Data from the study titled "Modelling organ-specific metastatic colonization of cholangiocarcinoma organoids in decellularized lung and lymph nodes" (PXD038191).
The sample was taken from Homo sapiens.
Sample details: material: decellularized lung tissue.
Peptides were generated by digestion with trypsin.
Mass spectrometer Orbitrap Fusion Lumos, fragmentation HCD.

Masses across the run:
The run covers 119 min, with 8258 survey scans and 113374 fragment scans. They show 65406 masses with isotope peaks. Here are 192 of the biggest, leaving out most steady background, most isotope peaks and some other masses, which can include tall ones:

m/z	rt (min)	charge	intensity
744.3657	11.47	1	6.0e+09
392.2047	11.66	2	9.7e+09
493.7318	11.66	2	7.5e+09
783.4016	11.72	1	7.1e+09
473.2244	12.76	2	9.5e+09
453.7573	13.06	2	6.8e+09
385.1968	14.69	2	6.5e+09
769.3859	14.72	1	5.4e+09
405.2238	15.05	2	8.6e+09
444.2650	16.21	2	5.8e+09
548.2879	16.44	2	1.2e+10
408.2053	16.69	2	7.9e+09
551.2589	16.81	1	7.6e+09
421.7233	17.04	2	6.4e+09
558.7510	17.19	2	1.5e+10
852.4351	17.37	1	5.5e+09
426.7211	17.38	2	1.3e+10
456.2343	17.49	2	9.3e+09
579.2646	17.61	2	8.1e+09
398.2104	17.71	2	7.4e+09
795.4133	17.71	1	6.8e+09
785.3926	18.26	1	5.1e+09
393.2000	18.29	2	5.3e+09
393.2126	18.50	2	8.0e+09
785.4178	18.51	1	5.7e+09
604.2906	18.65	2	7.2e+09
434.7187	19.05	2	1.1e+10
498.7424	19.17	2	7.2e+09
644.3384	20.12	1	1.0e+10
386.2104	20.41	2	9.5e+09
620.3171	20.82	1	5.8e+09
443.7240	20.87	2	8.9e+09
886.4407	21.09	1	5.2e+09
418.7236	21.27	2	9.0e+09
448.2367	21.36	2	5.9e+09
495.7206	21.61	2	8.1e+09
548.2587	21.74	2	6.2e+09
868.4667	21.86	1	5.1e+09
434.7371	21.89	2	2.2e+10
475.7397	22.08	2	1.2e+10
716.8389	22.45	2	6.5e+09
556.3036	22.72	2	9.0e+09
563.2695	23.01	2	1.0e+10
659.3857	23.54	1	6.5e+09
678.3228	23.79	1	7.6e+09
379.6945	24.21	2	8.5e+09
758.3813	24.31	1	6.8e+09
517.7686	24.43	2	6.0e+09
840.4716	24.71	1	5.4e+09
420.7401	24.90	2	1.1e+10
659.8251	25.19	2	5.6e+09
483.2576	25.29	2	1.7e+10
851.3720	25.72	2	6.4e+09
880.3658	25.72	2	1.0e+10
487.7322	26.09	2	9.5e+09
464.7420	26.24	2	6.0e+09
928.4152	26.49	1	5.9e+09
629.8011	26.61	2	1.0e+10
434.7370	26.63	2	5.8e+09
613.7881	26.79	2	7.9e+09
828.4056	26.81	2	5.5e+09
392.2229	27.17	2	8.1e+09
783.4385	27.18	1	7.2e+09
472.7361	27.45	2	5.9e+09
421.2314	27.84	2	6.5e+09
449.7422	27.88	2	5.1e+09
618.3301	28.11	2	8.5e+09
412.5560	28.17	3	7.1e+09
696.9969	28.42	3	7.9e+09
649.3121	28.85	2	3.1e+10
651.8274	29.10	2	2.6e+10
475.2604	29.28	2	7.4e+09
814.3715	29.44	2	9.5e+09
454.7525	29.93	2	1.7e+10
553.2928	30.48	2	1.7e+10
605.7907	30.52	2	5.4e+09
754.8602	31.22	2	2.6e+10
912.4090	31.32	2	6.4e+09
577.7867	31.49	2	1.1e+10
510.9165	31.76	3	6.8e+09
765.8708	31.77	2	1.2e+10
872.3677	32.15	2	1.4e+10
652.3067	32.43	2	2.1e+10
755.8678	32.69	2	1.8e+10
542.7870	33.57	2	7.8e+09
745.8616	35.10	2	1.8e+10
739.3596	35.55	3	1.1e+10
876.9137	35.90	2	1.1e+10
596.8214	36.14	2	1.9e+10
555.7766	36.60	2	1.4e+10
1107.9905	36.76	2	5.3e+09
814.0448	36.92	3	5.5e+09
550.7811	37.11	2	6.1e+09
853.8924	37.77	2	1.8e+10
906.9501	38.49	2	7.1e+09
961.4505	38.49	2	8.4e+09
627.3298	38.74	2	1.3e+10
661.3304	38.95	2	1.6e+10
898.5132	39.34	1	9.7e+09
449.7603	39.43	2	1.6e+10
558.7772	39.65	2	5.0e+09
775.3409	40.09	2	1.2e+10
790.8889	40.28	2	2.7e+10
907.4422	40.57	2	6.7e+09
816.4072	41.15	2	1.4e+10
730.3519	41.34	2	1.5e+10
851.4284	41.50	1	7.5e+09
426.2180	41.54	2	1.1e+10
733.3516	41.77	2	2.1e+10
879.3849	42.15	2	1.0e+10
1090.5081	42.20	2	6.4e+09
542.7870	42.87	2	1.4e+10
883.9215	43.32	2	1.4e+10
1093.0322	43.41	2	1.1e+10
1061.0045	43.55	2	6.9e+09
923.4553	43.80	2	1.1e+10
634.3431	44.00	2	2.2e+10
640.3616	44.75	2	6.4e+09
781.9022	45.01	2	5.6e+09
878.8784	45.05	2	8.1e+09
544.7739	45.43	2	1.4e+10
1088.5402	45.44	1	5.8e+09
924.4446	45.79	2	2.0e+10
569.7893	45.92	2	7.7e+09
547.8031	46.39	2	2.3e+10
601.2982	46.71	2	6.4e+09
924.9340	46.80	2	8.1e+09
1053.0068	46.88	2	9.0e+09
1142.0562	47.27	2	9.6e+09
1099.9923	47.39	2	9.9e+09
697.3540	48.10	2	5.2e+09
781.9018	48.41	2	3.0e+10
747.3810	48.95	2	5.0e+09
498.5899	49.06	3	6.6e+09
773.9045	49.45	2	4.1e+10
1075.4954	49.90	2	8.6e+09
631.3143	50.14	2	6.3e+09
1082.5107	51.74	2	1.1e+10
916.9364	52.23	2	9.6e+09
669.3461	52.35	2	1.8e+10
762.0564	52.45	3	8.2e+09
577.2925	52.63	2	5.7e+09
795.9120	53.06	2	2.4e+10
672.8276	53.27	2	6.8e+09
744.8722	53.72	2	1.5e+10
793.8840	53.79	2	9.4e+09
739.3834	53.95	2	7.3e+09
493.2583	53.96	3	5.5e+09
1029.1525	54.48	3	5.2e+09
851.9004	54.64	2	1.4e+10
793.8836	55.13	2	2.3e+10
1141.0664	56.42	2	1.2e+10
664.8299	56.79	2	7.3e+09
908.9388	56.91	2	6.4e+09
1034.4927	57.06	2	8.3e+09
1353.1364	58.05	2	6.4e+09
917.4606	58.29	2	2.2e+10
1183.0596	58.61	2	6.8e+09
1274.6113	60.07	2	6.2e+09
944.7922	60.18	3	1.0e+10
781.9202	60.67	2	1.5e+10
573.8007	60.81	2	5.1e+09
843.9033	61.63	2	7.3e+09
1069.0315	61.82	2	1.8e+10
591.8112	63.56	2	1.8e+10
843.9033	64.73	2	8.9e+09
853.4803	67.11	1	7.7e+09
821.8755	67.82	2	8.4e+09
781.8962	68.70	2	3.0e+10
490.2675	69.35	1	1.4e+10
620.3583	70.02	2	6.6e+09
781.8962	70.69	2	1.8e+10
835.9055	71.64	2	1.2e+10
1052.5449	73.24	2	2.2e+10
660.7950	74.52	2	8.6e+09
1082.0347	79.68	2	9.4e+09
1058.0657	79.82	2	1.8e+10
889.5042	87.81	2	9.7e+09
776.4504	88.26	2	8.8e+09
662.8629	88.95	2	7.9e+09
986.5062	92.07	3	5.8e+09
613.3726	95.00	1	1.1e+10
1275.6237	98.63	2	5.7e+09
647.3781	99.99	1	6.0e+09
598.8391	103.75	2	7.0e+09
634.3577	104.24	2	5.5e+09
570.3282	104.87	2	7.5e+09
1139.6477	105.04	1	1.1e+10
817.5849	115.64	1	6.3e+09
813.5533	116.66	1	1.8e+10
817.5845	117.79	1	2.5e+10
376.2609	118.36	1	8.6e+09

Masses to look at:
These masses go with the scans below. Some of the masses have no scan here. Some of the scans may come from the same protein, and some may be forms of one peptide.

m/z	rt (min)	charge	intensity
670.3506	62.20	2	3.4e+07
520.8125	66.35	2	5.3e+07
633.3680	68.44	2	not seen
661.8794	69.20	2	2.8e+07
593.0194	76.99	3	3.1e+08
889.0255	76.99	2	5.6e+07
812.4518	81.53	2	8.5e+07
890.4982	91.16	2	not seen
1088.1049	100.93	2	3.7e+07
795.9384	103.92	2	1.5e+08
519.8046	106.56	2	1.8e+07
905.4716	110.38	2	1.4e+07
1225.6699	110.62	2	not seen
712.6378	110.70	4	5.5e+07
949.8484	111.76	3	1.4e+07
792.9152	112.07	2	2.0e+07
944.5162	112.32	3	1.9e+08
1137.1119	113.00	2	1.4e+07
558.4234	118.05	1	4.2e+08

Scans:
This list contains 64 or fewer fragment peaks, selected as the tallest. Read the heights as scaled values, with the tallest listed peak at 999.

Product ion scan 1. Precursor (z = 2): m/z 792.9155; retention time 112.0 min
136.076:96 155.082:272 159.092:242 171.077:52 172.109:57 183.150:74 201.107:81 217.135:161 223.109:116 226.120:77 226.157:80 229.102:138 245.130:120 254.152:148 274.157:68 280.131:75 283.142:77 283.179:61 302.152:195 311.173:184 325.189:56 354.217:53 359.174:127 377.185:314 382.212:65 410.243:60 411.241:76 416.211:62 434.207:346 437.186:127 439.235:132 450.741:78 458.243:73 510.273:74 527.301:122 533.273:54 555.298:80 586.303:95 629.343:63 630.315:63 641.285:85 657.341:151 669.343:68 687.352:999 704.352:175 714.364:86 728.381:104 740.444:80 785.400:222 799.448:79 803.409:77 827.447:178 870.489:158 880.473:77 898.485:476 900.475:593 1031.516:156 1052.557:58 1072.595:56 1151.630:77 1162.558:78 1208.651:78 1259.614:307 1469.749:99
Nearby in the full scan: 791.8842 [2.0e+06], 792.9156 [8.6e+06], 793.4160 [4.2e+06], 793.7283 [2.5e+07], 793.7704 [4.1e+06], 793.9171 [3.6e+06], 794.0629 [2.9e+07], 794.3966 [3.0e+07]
Fragment matches:
280.131  y3 +FGG
377.185  y4 +P
434.207  y5 +G
533.273  y6 +V
687.352  y8 +PG
226.120  b3 +APG
325.189  b4 +V
382.212  b5 +G
439.235  b6 +G
510.273  b7 +A
657.341  b8 +F
728.381  b9 +A
785.400  b10 +G
898.485  b11 +I
1052.557  b13 +PG
1151.630  b14 +V
1208.651  b15 +G
359.174  y4-H2O
880.473  b11-H2O
354.217  a5
411.241  a6
629.343  a8
870.489  a11
254.152  internal PGV
302.152  internal GPF
311.173  internal PGVG
555.298  internal PGVGPF
Candidate sequences:
* APGVGGAFAGIPGVGPFGG (0.99)

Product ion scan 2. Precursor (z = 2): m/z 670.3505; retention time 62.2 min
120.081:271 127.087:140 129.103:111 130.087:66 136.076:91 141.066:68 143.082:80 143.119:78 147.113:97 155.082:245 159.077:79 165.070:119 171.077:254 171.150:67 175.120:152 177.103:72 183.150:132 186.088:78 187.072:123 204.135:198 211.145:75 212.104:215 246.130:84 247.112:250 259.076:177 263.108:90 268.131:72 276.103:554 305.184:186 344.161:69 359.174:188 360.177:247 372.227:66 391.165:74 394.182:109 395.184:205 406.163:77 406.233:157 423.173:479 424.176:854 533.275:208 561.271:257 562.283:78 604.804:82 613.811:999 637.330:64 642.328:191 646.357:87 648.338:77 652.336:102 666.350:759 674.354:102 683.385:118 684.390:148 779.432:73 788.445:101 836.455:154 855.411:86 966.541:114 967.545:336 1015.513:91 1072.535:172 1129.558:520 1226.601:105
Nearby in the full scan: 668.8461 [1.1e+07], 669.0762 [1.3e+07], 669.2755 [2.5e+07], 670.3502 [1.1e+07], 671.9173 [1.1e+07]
Fragment matches: none made
Candidate sequences: none found

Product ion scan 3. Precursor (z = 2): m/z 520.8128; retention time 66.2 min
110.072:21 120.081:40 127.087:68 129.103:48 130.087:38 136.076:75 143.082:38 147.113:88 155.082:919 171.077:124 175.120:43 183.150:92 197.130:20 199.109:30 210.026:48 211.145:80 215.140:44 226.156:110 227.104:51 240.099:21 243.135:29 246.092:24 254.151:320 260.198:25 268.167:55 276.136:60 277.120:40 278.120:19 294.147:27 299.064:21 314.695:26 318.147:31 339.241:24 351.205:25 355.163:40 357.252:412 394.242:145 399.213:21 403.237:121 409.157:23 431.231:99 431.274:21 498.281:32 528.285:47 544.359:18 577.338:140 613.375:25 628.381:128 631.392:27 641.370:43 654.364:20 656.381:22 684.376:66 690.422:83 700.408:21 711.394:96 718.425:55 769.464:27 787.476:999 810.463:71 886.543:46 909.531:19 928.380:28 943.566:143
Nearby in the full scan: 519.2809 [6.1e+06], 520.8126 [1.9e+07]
Fragment matches:
147.113  y1 +K
260.198  y2 +I
357.252  y3 +P
577.338  y5 +GY
690.422  y6 +L
787.476  y7 +P
394.242  y7^2
886.543  y8 +V
943.566  y9 +G
155.082  b2 +PG
254.151  b3 +V
351.205  b4 +P
684.376  b7 +LGY
129.103  y1-H2O
130.087  y1-NH3
339.241  y3-H2O
127.087  a2
226.156  a3
656.381  a7
183.150  internal PL-CO
197.130  internal VP
211.145  internal PL
268.167  internal PLG
318.147  internal GYP
431.231  internal PLGY
528.285  internal PLGYP
641.370  internal PLGYPI
136.076  imm(Y)
Candidate sequences:
* PGVPLGYPIK (0.99)

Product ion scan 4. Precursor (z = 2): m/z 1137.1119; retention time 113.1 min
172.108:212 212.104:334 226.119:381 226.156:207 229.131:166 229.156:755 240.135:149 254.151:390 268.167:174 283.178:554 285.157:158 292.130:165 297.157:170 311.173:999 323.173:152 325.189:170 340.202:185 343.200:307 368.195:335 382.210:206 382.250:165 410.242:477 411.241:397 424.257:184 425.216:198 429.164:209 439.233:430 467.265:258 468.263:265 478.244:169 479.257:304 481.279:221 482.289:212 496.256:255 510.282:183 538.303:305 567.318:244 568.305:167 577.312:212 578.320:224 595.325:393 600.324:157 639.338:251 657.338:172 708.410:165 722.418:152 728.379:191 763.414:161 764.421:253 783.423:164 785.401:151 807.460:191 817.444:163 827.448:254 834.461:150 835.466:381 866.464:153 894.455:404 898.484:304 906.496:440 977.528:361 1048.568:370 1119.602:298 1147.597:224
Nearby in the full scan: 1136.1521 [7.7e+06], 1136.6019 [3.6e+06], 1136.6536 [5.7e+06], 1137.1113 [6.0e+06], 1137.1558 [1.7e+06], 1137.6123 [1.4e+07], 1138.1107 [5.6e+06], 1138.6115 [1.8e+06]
Compared with scan 1, the neutral mass is about 688.39 Da heavier. The peaks in common include that scan's b3, b4, b5, b6, b8, b9, b10 and b11.
Fragment matches:
229.156  y2 +PL
764.421  y8
226.119  b3 +APG
325.189  b4 +V
382.210  b5 +G
439.233  b6 +G
657.338  b8 +AF
728.379  b9 +A
785.401  b10 +G
898.484  b11 +I
977.528  b12-H2O
212.104  internal GGP
254.151  internal PGV
268.167  internal GIP
285.157  internal VGGA
311.173  internal PGVG
323.173  internal PQP
368.195  internal PGVGG
Candidate sequences:
* APGVGGAFAGIPGVGPFGGPQPGVPL (0.80)

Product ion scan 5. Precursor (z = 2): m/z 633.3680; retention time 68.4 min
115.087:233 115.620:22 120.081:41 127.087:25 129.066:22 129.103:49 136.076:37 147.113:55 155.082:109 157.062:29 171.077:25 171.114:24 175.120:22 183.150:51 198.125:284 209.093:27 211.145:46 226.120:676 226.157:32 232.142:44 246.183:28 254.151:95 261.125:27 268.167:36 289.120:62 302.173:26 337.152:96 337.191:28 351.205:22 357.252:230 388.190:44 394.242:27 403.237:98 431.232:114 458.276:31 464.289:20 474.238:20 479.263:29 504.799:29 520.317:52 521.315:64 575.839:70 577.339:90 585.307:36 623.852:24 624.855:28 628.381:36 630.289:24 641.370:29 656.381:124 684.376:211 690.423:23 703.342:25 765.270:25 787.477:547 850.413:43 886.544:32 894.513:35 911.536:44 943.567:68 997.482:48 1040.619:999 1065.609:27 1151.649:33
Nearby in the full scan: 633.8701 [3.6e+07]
Compared with scan 3, this peptide measures about 225.11 Da heavier. The peaks in common include that scan's y1, y3, y5, y6, y7, y7^2, y8 and y9. Shifted by that mass: that scan's b3 to 479.263 (b5 here).
Fragment matches:
147.113  y1 +K
357.252  y3 +PI
520.317  y4 +Y
577.339  y5 +G
690.423  y6 +L
787.477  y7 +P
394.242  y7^2
886.544  y8 +V
943.567  y9 +G
1040.619  y10 +P
226.120  b2 +PQ
479.263  b5 +PGV
129.103  y1-H2O
1151.649  y11-NH3
209.093  b2-NH3
198.125  a2
624.855  precursor-NH3^2
127.087  internal PG-CO
155.082  internal PG
171.114  internal LG
183.150  internal PL-CO
211.145  internal PL
254.151  internal PGV
261.125  internal YP
268.167  internal PLG
351.205  internal PGVP
431.232  internal PLGY
464.289  internal PGVPL
521.315  internal PGVPLG
641.370  internal PLGYPI
136.076  imm(Y)
Candidate sequences:
* PQPGVPLGYPIK (0.99)

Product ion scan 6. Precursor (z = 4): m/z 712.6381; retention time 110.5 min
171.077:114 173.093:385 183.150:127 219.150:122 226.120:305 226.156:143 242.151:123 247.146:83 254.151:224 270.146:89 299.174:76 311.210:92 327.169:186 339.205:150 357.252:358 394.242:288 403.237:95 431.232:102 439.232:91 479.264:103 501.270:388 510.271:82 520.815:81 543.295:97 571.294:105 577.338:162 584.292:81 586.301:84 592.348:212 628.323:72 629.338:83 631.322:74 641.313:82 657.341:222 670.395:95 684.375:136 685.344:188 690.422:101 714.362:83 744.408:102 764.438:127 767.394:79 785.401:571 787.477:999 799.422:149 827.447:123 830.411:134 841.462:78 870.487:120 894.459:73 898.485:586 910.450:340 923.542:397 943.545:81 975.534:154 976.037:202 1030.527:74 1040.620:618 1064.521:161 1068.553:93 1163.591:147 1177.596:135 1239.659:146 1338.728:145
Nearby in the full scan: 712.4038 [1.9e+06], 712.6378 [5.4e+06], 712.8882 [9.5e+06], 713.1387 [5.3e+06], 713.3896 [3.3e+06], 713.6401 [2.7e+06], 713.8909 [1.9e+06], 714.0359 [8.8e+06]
Fragment matches:
357.252  y3 +PIK
577.338  y5 +GY
690.422  y6 +L
787.477  y7 +P
394.242  y7^2
1040.620  y10 +PGV
520.815  y10^2
975.534  y20^2
226.120  b3 +APG
439.232  b6 +VGG
510.271  b7 +A
657.341  b8 +F
785.401  b10 +AG
898.485  b11 +I
1068.553  b13 +P[Oxidation]G
767.394  b10-H2O
870.487  a11
171.077  internal P[Oxidation]G
242.151  internal AGI
254.151  internal PGV
270.146  internal P[Oxidation]GV
327.169  internal P[Oxidation]GVG
431.232  internal PLGY
479.264  internal PQPGV
571.294  internal P[Oxidation]GVGPF
976.037  y20^2 isotope
Candidate sequences:
* APGVGGAFAGIP[Oxidation]GVGPFGGPQPGVPLGYPIK (0.35)

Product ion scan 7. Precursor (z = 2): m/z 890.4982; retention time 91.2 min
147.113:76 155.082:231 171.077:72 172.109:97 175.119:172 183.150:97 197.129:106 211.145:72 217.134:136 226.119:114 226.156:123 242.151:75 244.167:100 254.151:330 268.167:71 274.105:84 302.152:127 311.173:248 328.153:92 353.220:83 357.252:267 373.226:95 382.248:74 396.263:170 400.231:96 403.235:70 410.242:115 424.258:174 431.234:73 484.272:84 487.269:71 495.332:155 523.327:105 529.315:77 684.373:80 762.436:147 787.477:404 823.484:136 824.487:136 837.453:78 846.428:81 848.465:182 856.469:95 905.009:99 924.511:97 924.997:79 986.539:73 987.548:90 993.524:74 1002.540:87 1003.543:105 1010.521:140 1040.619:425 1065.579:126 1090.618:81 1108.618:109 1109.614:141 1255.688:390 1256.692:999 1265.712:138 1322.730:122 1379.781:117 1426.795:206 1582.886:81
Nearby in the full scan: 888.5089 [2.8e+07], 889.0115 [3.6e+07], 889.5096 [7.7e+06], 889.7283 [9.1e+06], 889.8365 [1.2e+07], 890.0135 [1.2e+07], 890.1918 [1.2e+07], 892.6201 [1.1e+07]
Compared with scan 5, the neutral mass is about 514.26 Da heavier. Recurring here: scan 5's y1, y3, y7 and y10. Shifted by that mass: that scan's b5 to 993.524 (b11 here).
Fragment matches:
147.113  y1 +K
357.252  y3 +PI
787.477  y7
1040.619  y10 +PGV
1265.712  y12 +PQ
1379.781  y14 +GG
254.151  b3 +VGP
993.524  b11
226.156  a3
268.167  internal PLG
302.152  internal GPF
431.234  internal PLGY
Candidate sequences:
* VGPFGGPQPGVPLGYPIK (0.90)

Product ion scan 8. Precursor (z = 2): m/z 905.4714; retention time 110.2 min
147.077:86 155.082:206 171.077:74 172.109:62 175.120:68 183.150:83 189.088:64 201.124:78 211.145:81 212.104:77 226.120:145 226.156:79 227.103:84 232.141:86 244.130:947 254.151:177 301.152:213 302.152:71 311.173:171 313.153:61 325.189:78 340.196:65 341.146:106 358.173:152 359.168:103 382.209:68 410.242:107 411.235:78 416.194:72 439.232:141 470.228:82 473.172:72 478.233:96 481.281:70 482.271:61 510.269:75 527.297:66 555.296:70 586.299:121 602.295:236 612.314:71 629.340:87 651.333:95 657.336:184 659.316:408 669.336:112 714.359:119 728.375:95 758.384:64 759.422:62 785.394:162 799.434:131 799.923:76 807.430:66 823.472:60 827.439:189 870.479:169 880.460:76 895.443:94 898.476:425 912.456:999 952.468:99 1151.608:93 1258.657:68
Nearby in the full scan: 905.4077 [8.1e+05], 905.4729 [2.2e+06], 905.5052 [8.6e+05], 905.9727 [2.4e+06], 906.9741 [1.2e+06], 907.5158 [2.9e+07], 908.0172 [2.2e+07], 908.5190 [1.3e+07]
Compared with scan 1, the neutral mass is about 225.11 Da heavier. The peaks in common include scan 1's b4, b5, b6, b7, b8, b9, b10 and b11. Shifted by that mass: that scan's y4 to 602.295 (y6 here), y5 to 659.316 (y7 here), y6 to 758.384 (y8 here), y8 to 912.456 (y10 here).
Fragment matches:
147.077  y1 +Q
244.130  y2 +P
301.152  y3 +G
358.173  y4 +G
602.295  y6 +PF
659.316  y7 +G
758.384  y8 +V
912.456  y10 +PG
226.120  b3 +APG
325.189  b4 +V
382.209  b5 +G
439.232  b6 +G
510.269  b7 +A
657.336  b8 +F
728.375  b9 +A
785.394  b10 +G
898.476  b11 +I
227.103  y2-NH3
341.146  y4-NH3
895.443  y10-NH3
880.460  b11-H2O
411.235  a6
482.271  a7
629.340  a8
870.479  a11
155.082  internal PG
183.150  internal IP-CO
211.145  internal IP
212.104  internal GGP
254.151  internal PGV
302.152  internal GPF
311.173  internal PGVG
555.296  internal PGVGPF
Candidate sequences:
* APGVGGAFAGIPGVGPFGGPQ (0.99)

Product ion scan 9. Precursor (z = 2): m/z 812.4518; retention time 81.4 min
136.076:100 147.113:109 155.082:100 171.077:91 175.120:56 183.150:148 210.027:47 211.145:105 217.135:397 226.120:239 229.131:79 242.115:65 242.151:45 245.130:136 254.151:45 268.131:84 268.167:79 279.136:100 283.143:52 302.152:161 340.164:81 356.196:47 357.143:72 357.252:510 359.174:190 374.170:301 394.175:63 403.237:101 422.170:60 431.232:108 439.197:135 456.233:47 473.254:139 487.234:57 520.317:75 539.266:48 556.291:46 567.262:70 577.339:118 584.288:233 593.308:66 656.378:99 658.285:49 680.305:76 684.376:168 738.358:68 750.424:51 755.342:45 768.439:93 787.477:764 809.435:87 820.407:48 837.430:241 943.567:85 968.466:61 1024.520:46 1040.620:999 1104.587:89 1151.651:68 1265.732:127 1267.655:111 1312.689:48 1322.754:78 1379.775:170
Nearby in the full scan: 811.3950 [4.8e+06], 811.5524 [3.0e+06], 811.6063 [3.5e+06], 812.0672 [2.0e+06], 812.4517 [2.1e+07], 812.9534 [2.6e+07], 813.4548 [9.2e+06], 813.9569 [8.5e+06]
Against scan 7, this peptide measures about 156.09 Da lighter. The peaks in common include that scan's y1, y3, y7, y10, y12 and y14. Shifted by that mass: that scan's b11 to 837.430 (b9 here).
Fragment matches:
147.113  y1 +K
357.252  y3 +PI
520.317  y4 +Y
577.339  y5 +G
787.477  y7 +PL
943.567  y9 +GV
1040.620  y10 +P
1265.732  y12 +PQ
1322.754  y13 +G
1379.775  y14 +G
245.130  b2 +PF
302.152  b3 +G
359.174  b4 +G
584.288  b6 +PQ
738.358  b8 +PG
837.430  b9 +V
1104.587  b12 +PLG
1267.655  b13 +Y
1151.651  y11-NH3
567.262  b6-NH3
820.407  b9-NH3
217.135  a2
556.291  a6
809.435  a9
155.082  internal GP
183.150  internal PL-CO
211.145  internal PL
226.120  internal PQ
254.151  internal PGV
268.167  internal PLG
283.143  internal GPQ
340.164  internal GGPQ
431.232  internal PLGY
136.076  imm(Y)
Candidate sequences:
* PFGGPQPGVPLGYPIK (0.99)

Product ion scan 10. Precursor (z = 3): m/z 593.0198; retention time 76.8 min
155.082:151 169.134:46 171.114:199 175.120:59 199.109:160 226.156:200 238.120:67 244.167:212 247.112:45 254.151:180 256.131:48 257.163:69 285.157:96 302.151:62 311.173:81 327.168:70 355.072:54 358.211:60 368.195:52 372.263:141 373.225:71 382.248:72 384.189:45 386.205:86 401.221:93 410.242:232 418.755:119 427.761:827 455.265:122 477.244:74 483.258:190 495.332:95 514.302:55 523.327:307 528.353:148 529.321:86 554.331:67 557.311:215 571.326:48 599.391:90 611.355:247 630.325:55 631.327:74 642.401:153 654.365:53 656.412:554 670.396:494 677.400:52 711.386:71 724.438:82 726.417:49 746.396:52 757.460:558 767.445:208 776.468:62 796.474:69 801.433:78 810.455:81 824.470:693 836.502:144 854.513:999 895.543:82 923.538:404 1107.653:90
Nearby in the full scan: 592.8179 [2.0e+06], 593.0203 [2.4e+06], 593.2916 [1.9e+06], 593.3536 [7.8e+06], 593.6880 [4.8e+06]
Fragment matches:
244.167  y2 +PK
372.263  y3 +K
528.353  y5 +GV
599.391  y6 +A
656.412  y7 +G
757.460  y8 +T
854.513  y9 +P
427.761  y9^2
1107.653  y12 +PGV
554.331  y12^2
302.151  b3 +FPG
401.221  b4 +V
557.311  b6 +GV
670.396  b7 +L
767.445  b8 +P
824.470  b9 +G
923.538  b10 +V
226.156  y2-H2O
836.502  y9-H2O
418.755  y9-H2O^2
373.225  a4
642.401  a7
796.474  a9
895.543  a10
155.082  internal PG
171.114  internal PT-CO
199.109  internal PT
238.120  internal PTG-H2O
254.151  internal PGV
256.131  internal PTG
285.157  internal GAGV
311.173  internal PGVG
327.168  internal PTGA
382.248  internal GVKP
384.189  internal PTGAG
410.242  internal PGVGV
483.258  internal PTGAGV
523.327  internal PGVGVL
Candidate sequences:
* FPGVGVLPGVPTGAGVKPK (0.99)

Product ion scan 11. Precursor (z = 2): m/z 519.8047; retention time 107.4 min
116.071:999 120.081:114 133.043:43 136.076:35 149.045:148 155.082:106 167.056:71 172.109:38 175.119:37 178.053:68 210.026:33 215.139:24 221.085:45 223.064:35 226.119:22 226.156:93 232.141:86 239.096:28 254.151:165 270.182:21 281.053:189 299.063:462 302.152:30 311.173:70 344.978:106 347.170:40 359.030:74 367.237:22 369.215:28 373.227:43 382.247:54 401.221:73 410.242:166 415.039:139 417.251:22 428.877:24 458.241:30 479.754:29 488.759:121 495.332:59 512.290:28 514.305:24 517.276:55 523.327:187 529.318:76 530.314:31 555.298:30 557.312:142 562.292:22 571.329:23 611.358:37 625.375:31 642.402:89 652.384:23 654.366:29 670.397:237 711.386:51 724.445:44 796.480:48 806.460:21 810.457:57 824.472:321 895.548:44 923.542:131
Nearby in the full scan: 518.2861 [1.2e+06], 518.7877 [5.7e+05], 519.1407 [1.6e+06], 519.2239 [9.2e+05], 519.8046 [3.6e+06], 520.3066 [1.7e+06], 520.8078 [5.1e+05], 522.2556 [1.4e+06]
Compared with scan 10, the neutral mass is about 738.44 Da lighter. Shared peaks include scan 10's b3, b4, b6, b7, b9 and b10. Shifted by that mass: scan 10's y9 to 116.071 (y1 here), y12 to 369.215 (y4 here).
Fragment matches:
116.071  y1 +P
215.139  y2 +V
369.215  y4 +PG
302.152  b3 +FPG
401.221  b4 +V
458.241  b5 +G
557.312  b6 +V
670.397  b7 +L
824.472  b9 +PG
923.542  b10 +V
254.151  y3-H2O
652.384  b7-H2O
806.460  b9-H2O
373.227  a4
529.318  a6
642.402  a7
796.480  a9
895.548  a10
270.182  internal GVL
311.173  internal PGVG
367.237  internal GVLP
410.242  internal PGVGV
523.327  internal PGVGVL
120.081  imm(F)
Candidate sequences:
* FPGVGVLPGVP (0.99)

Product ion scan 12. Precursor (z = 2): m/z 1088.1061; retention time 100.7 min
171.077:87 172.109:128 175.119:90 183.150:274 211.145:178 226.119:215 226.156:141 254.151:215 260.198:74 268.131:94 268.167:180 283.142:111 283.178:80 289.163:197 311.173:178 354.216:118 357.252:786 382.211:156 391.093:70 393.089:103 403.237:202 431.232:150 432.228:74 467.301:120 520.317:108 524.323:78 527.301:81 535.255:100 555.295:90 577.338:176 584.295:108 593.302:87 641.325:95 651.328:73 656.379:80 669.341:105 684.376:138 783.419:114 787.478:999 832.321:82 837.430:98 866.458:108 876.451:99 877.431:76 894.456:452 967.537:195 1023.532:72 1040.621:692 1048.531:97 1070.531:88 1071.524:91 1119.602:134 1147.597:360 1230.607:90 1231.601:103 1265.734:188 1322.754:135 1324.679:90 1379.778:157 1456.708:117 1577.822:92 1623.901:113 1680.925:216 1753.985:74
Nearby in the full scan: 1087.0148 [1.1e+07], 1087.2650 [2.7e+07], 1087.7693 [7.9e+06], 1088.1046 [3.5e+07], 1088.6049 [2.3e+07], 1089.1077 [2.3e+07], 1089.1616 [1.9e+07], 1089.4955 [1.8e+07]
Relative to scan 7, the neutral mass is about 395.22 Da heavier. The peaks in common include scan 7's y3, y7, y10, y12 and y14.
Fragment matches:
260.198  y2 +IK
357.252  y3 +P
520.317  y4 +Y
577.338  y5 +G
787.478  y7 +PL
1040.621  y10 +PGV
1265.734  y12 +PQ
1322.754  y13 +G
1379.778  y14 +G
1623.901  y16 +PF
1680.925  y17 +G
967.537  y20^2 +PGV
254.151  internal PGV
268.167  internal GIP
283.142  internal GPQ
311.173  internal PGVG
382.211  internal QPGV
431.232  internal PLGY
555.295  internal PGVGPF
Candidate sequences:
* AGIPGVGPFGGPQPGVPLGYPIK (0.99)

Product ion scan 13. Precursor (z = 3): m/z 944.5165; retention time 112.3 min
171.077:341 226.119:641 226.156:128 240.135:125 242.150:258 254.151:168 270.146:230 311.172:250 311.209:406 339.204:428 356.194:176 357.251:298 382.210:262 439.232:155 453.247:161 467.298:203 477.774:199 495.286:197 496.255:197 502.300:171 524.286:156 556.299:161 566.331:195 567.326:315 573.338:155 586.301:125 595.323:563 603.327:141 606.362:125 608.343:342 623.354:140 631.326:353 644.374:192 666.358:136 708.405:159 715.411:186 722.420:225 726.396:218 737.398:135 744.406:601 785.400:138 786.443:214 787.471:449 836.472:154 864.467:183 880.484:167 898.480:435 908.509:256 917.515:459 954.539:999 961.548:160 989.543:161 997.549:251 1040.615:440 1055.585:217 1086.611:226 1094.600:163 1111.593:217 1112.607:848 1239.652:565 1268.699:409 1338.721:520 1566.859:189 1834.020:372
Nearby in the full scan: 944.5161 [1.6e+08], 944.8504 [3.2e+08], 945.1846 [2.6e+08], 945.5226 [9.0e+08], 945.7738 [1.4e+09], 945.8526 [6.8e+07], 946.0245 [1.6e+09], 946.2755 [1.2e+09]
Compared with scan 12, the neutral mass is about 656.33 Da heavier. Shared peaks include that scan's y3, y7 and y10.
Fragment matches:
357.251  y3 +PIK
787.471  y7
1040.615  y10 +PGV
226.119  b3 +APG
382.210  b5 +VG
439.232  b6 +G
785.400  b10
898.480  b11 +I
502.300  y4-H2O
Candidate sequences:
* APGVGGAFAGIPGVGPFGGPQPGVPLGYPIK (0.90)

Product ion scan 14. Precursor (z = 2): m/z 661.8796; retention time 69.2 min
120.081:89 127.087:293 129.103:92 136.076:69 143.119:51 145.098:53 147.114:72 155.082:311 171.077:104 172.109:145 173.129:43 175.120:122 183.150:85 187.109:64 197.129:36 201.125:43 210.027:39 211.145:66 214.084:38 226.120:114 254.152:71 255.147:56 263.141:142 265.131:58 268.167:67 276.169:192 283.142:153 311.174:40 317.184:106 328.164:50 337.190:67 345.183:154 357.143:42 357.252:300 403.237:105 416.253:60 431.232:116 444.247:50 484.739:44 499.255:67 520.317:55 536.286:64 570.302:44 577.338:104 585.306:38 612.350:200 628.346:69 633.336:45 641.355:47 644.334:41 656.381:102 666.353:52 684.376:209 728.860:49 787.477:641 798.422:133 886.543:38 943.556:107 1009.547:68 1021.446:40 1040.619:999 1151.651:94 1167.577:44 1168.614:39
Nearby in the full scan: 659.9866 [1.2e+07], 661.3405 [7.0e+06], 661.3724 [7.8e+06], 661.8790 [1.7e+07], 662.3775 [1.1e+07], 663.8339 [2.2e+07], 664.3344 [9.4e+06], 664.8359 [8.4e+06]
Compared with scan 5, this peptide measures about 57.02 Da heavier. The peaks in common include scan 5's y1, y3, y4, y5, y7, y8 and y10. Shifted by that mass: scan 5's b2 to 283.142 (b3 here), b5 to 536.286 (b6 here).
Fragment matches:
147.114  y1 +K
357.252  y3 +PI
520.317  y4 +Y
577.338  y5 +G
787.477  y7 +PL
886.543  y8 +V
1040.619  y10 +PG
155.082  b2 +GP
283.142  b3 +Q
536.286  b6 +PGV
633.336  b7 +P
129.103  y1-H2O
1151.651  y11-NH3
265.131  b3-H2O
127.087  a2
255.147  a3
183.150  internal PL-CO
197.129  internal VP
211.145  internal PL
226.120  internal PQ
254.152  internal PGV
268.167  internal PLG
431.232  internal PLGY
136.076  imm(Y)
Candidate sequences:
* GPQPGVPLGYPIK (0.99)

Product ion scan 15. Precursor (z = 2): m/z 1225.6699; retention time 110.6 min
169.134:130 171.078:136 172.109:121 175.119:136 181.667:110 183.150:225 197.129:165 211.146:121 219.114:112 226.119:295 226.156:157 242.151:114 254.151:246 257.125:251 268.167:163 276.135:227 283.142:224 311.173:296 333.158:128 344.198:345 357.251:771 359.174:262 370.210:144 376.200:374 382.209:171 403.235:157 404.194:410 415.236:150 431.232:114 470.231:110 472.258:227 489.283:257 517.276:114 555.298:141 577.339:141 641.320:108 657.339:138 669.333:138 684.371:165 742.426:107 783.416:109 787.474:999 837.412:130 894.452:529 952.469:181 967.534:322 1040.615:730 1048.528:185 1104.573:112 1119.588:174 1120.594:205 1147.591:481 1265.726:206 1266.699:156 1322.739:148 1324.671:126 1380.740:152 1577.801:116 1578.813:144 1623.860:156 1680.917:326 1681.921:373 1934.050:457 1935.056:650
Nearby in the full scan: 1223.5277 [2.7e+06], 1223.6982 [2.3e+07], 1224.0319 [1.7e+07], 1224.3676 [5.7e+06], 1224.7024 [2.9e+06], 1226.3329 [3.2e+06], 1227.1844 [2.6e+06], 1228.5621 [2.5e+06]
Relative to scan 12, the neutral mass is about 275.13 Da heavier. Recurring here: scan 12's y3, y5, y7, y10, y12, y13, y17 and y20^2.
Fragment matches:
357.251  y3 +PIK
577.339  y5 +GY
787.474  y7 +PL
1040.615  y10 +PGV
1265.726  y12 +PQ
1322.739  y13 +G
1680.917  y17
1934.050  y20 +PGV
967.534  y20^2
276.135  b3 +GAF
404.194  b5 +AG
517.276  b6 +I
376.200  a5
489.283  a6
242.151  internal AGI
254.151  internal PGV
268.167  internal GIP
283.142  internal GPQ
311.173  internal PGVG
359.174  internal GPFG
382.209  internal QPGV
431.232  internal PLGY
555.298  internal PGVGPF
1681.921  y17 isotope
1935.056  y20 isotope
Candidate sequences:
* GAFAGIPGVGPFGGPQPGVPLGYPIK (0.90)

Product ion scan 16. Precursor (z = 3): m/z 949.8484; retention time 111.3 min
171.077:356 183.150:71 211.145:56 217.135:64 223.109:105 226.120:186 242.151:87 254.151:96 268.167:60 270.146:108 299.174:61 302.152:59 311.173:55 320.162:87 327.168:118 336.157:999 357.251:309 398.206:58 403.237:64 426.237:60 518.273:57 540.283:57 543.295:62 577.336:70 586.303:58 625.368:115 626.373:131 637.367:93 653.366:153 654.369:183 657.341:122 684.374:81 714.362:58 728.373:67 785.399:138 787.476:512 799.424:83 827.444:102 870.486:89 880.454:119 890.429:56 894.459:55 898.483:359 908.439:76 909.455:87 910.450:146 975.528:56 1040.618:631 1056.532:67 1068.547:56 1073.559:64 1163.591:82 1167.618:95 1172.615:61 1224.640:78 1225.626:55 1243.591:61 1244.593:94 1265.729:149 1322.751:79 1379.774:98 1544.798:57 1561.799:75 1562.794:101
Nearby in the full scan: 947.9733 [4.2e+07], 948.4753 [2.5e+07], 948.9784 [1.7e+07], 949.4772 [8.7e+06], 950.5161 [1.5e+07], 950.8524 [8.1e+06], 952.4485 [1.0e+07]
Compared with scan 13, the neutral mass is about 16.00 Da heavier. Shared peaks include that scan's b3, b10, b11, y3, y7 and y10.
Fragment matches:
357.251  y3 +PIK
577.336  y5 +GY
787.476  y7 +PL
1040.618  y10 +PGV
1265.729  y12 +PQ
1322.751  y13 +G
1379.774  y14 +G
975.528  y20^2
226.120  b3 +APG
657.341  b8
728.373  b9 +A
785.399  b10 +G
898.483  b11 +I
1068.547  b13 +P[Oxidation]G
1167.618  b14 +V
1224.640  b15 +G
653.366  y13-NH3^2
870.486  a11
171.077  internal P[Oxidation]G
183.150  internal PL-CO
211.145  internal PL
242.151  internal AGI
254.151  internal PGV
268.167  internal PLG
270.146  internal P[Oxidation]GV
302.152  internal GPF
311.173  internal PGVG
327.168  internal P[Oxidation]GVG
Candidate sequences:
* APGVGGAFAGIP[Oxidation]GVGPFGGPQPGVPLGYPIK (0.70)

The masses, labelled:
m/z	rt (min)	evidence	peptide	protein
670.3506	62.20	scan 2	no label	-
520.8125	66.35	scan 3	PGVPLGYPIK	ELN
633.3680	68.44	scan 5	PQPGVPLGYPIK	ELN
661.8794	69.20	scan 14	GPQPGVPLGYPIK	ELN
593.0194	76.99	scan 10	FPGVGVLPGVPTGAGVKPK	ELN
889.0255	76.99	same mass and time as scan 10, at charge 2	FPGVGVLPGVPTGAGVKPK	ELN
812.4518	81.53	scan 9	PFGGPQPGVPLGYPIK	ELN
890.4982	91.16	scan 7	VGPFGGPQPGVPLGYPIK	ELN
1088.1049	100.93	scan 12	AGIPGVGPFGGPQPGVPLGYPIK	ELN
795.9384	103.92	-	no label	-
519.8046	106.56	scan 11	FPGVGVLPGVP	ELN
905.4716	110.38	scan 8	APGVGGAFAGIPGVGPFGGPQ	ELN
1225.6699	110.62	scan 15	GAFAGIPGVGPFGGPQPGVPLGYPIK	ELN
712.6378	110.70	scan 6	APGVGGAFAGIP[Oxidation]GVGPFGGPQPGVPLGYPIK (only a guess)	ELN, if the peptide is right
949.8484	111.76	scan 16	APGVGGAFAGIP[Oxidation]GVGPFGGPQPGVPLGYPIK (uncertain)	ELN, if the peptide is right
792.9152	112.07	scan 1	APGVGGAFAGIPGVGPFGG	ELN
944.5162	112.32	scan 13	APGVGGAFAGIPGVGPFGGPQPGVPLGYPIK	ELN
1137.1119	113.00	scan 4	APGVGGAFAGIPGVGPFGGPQPGVPL (uncertain)	ELN, if the peptide is right
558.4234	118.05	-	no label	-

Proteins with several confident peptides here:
- Scans 1, 3, 5, 7, 8, 9, 10, 11, 12, 13, 14 and 15: 12 peptides of Elastin (ELN, P15502). These scans cover residues 160-209 of its 786 residues. Scans 4, 6 and 16 may belong here too.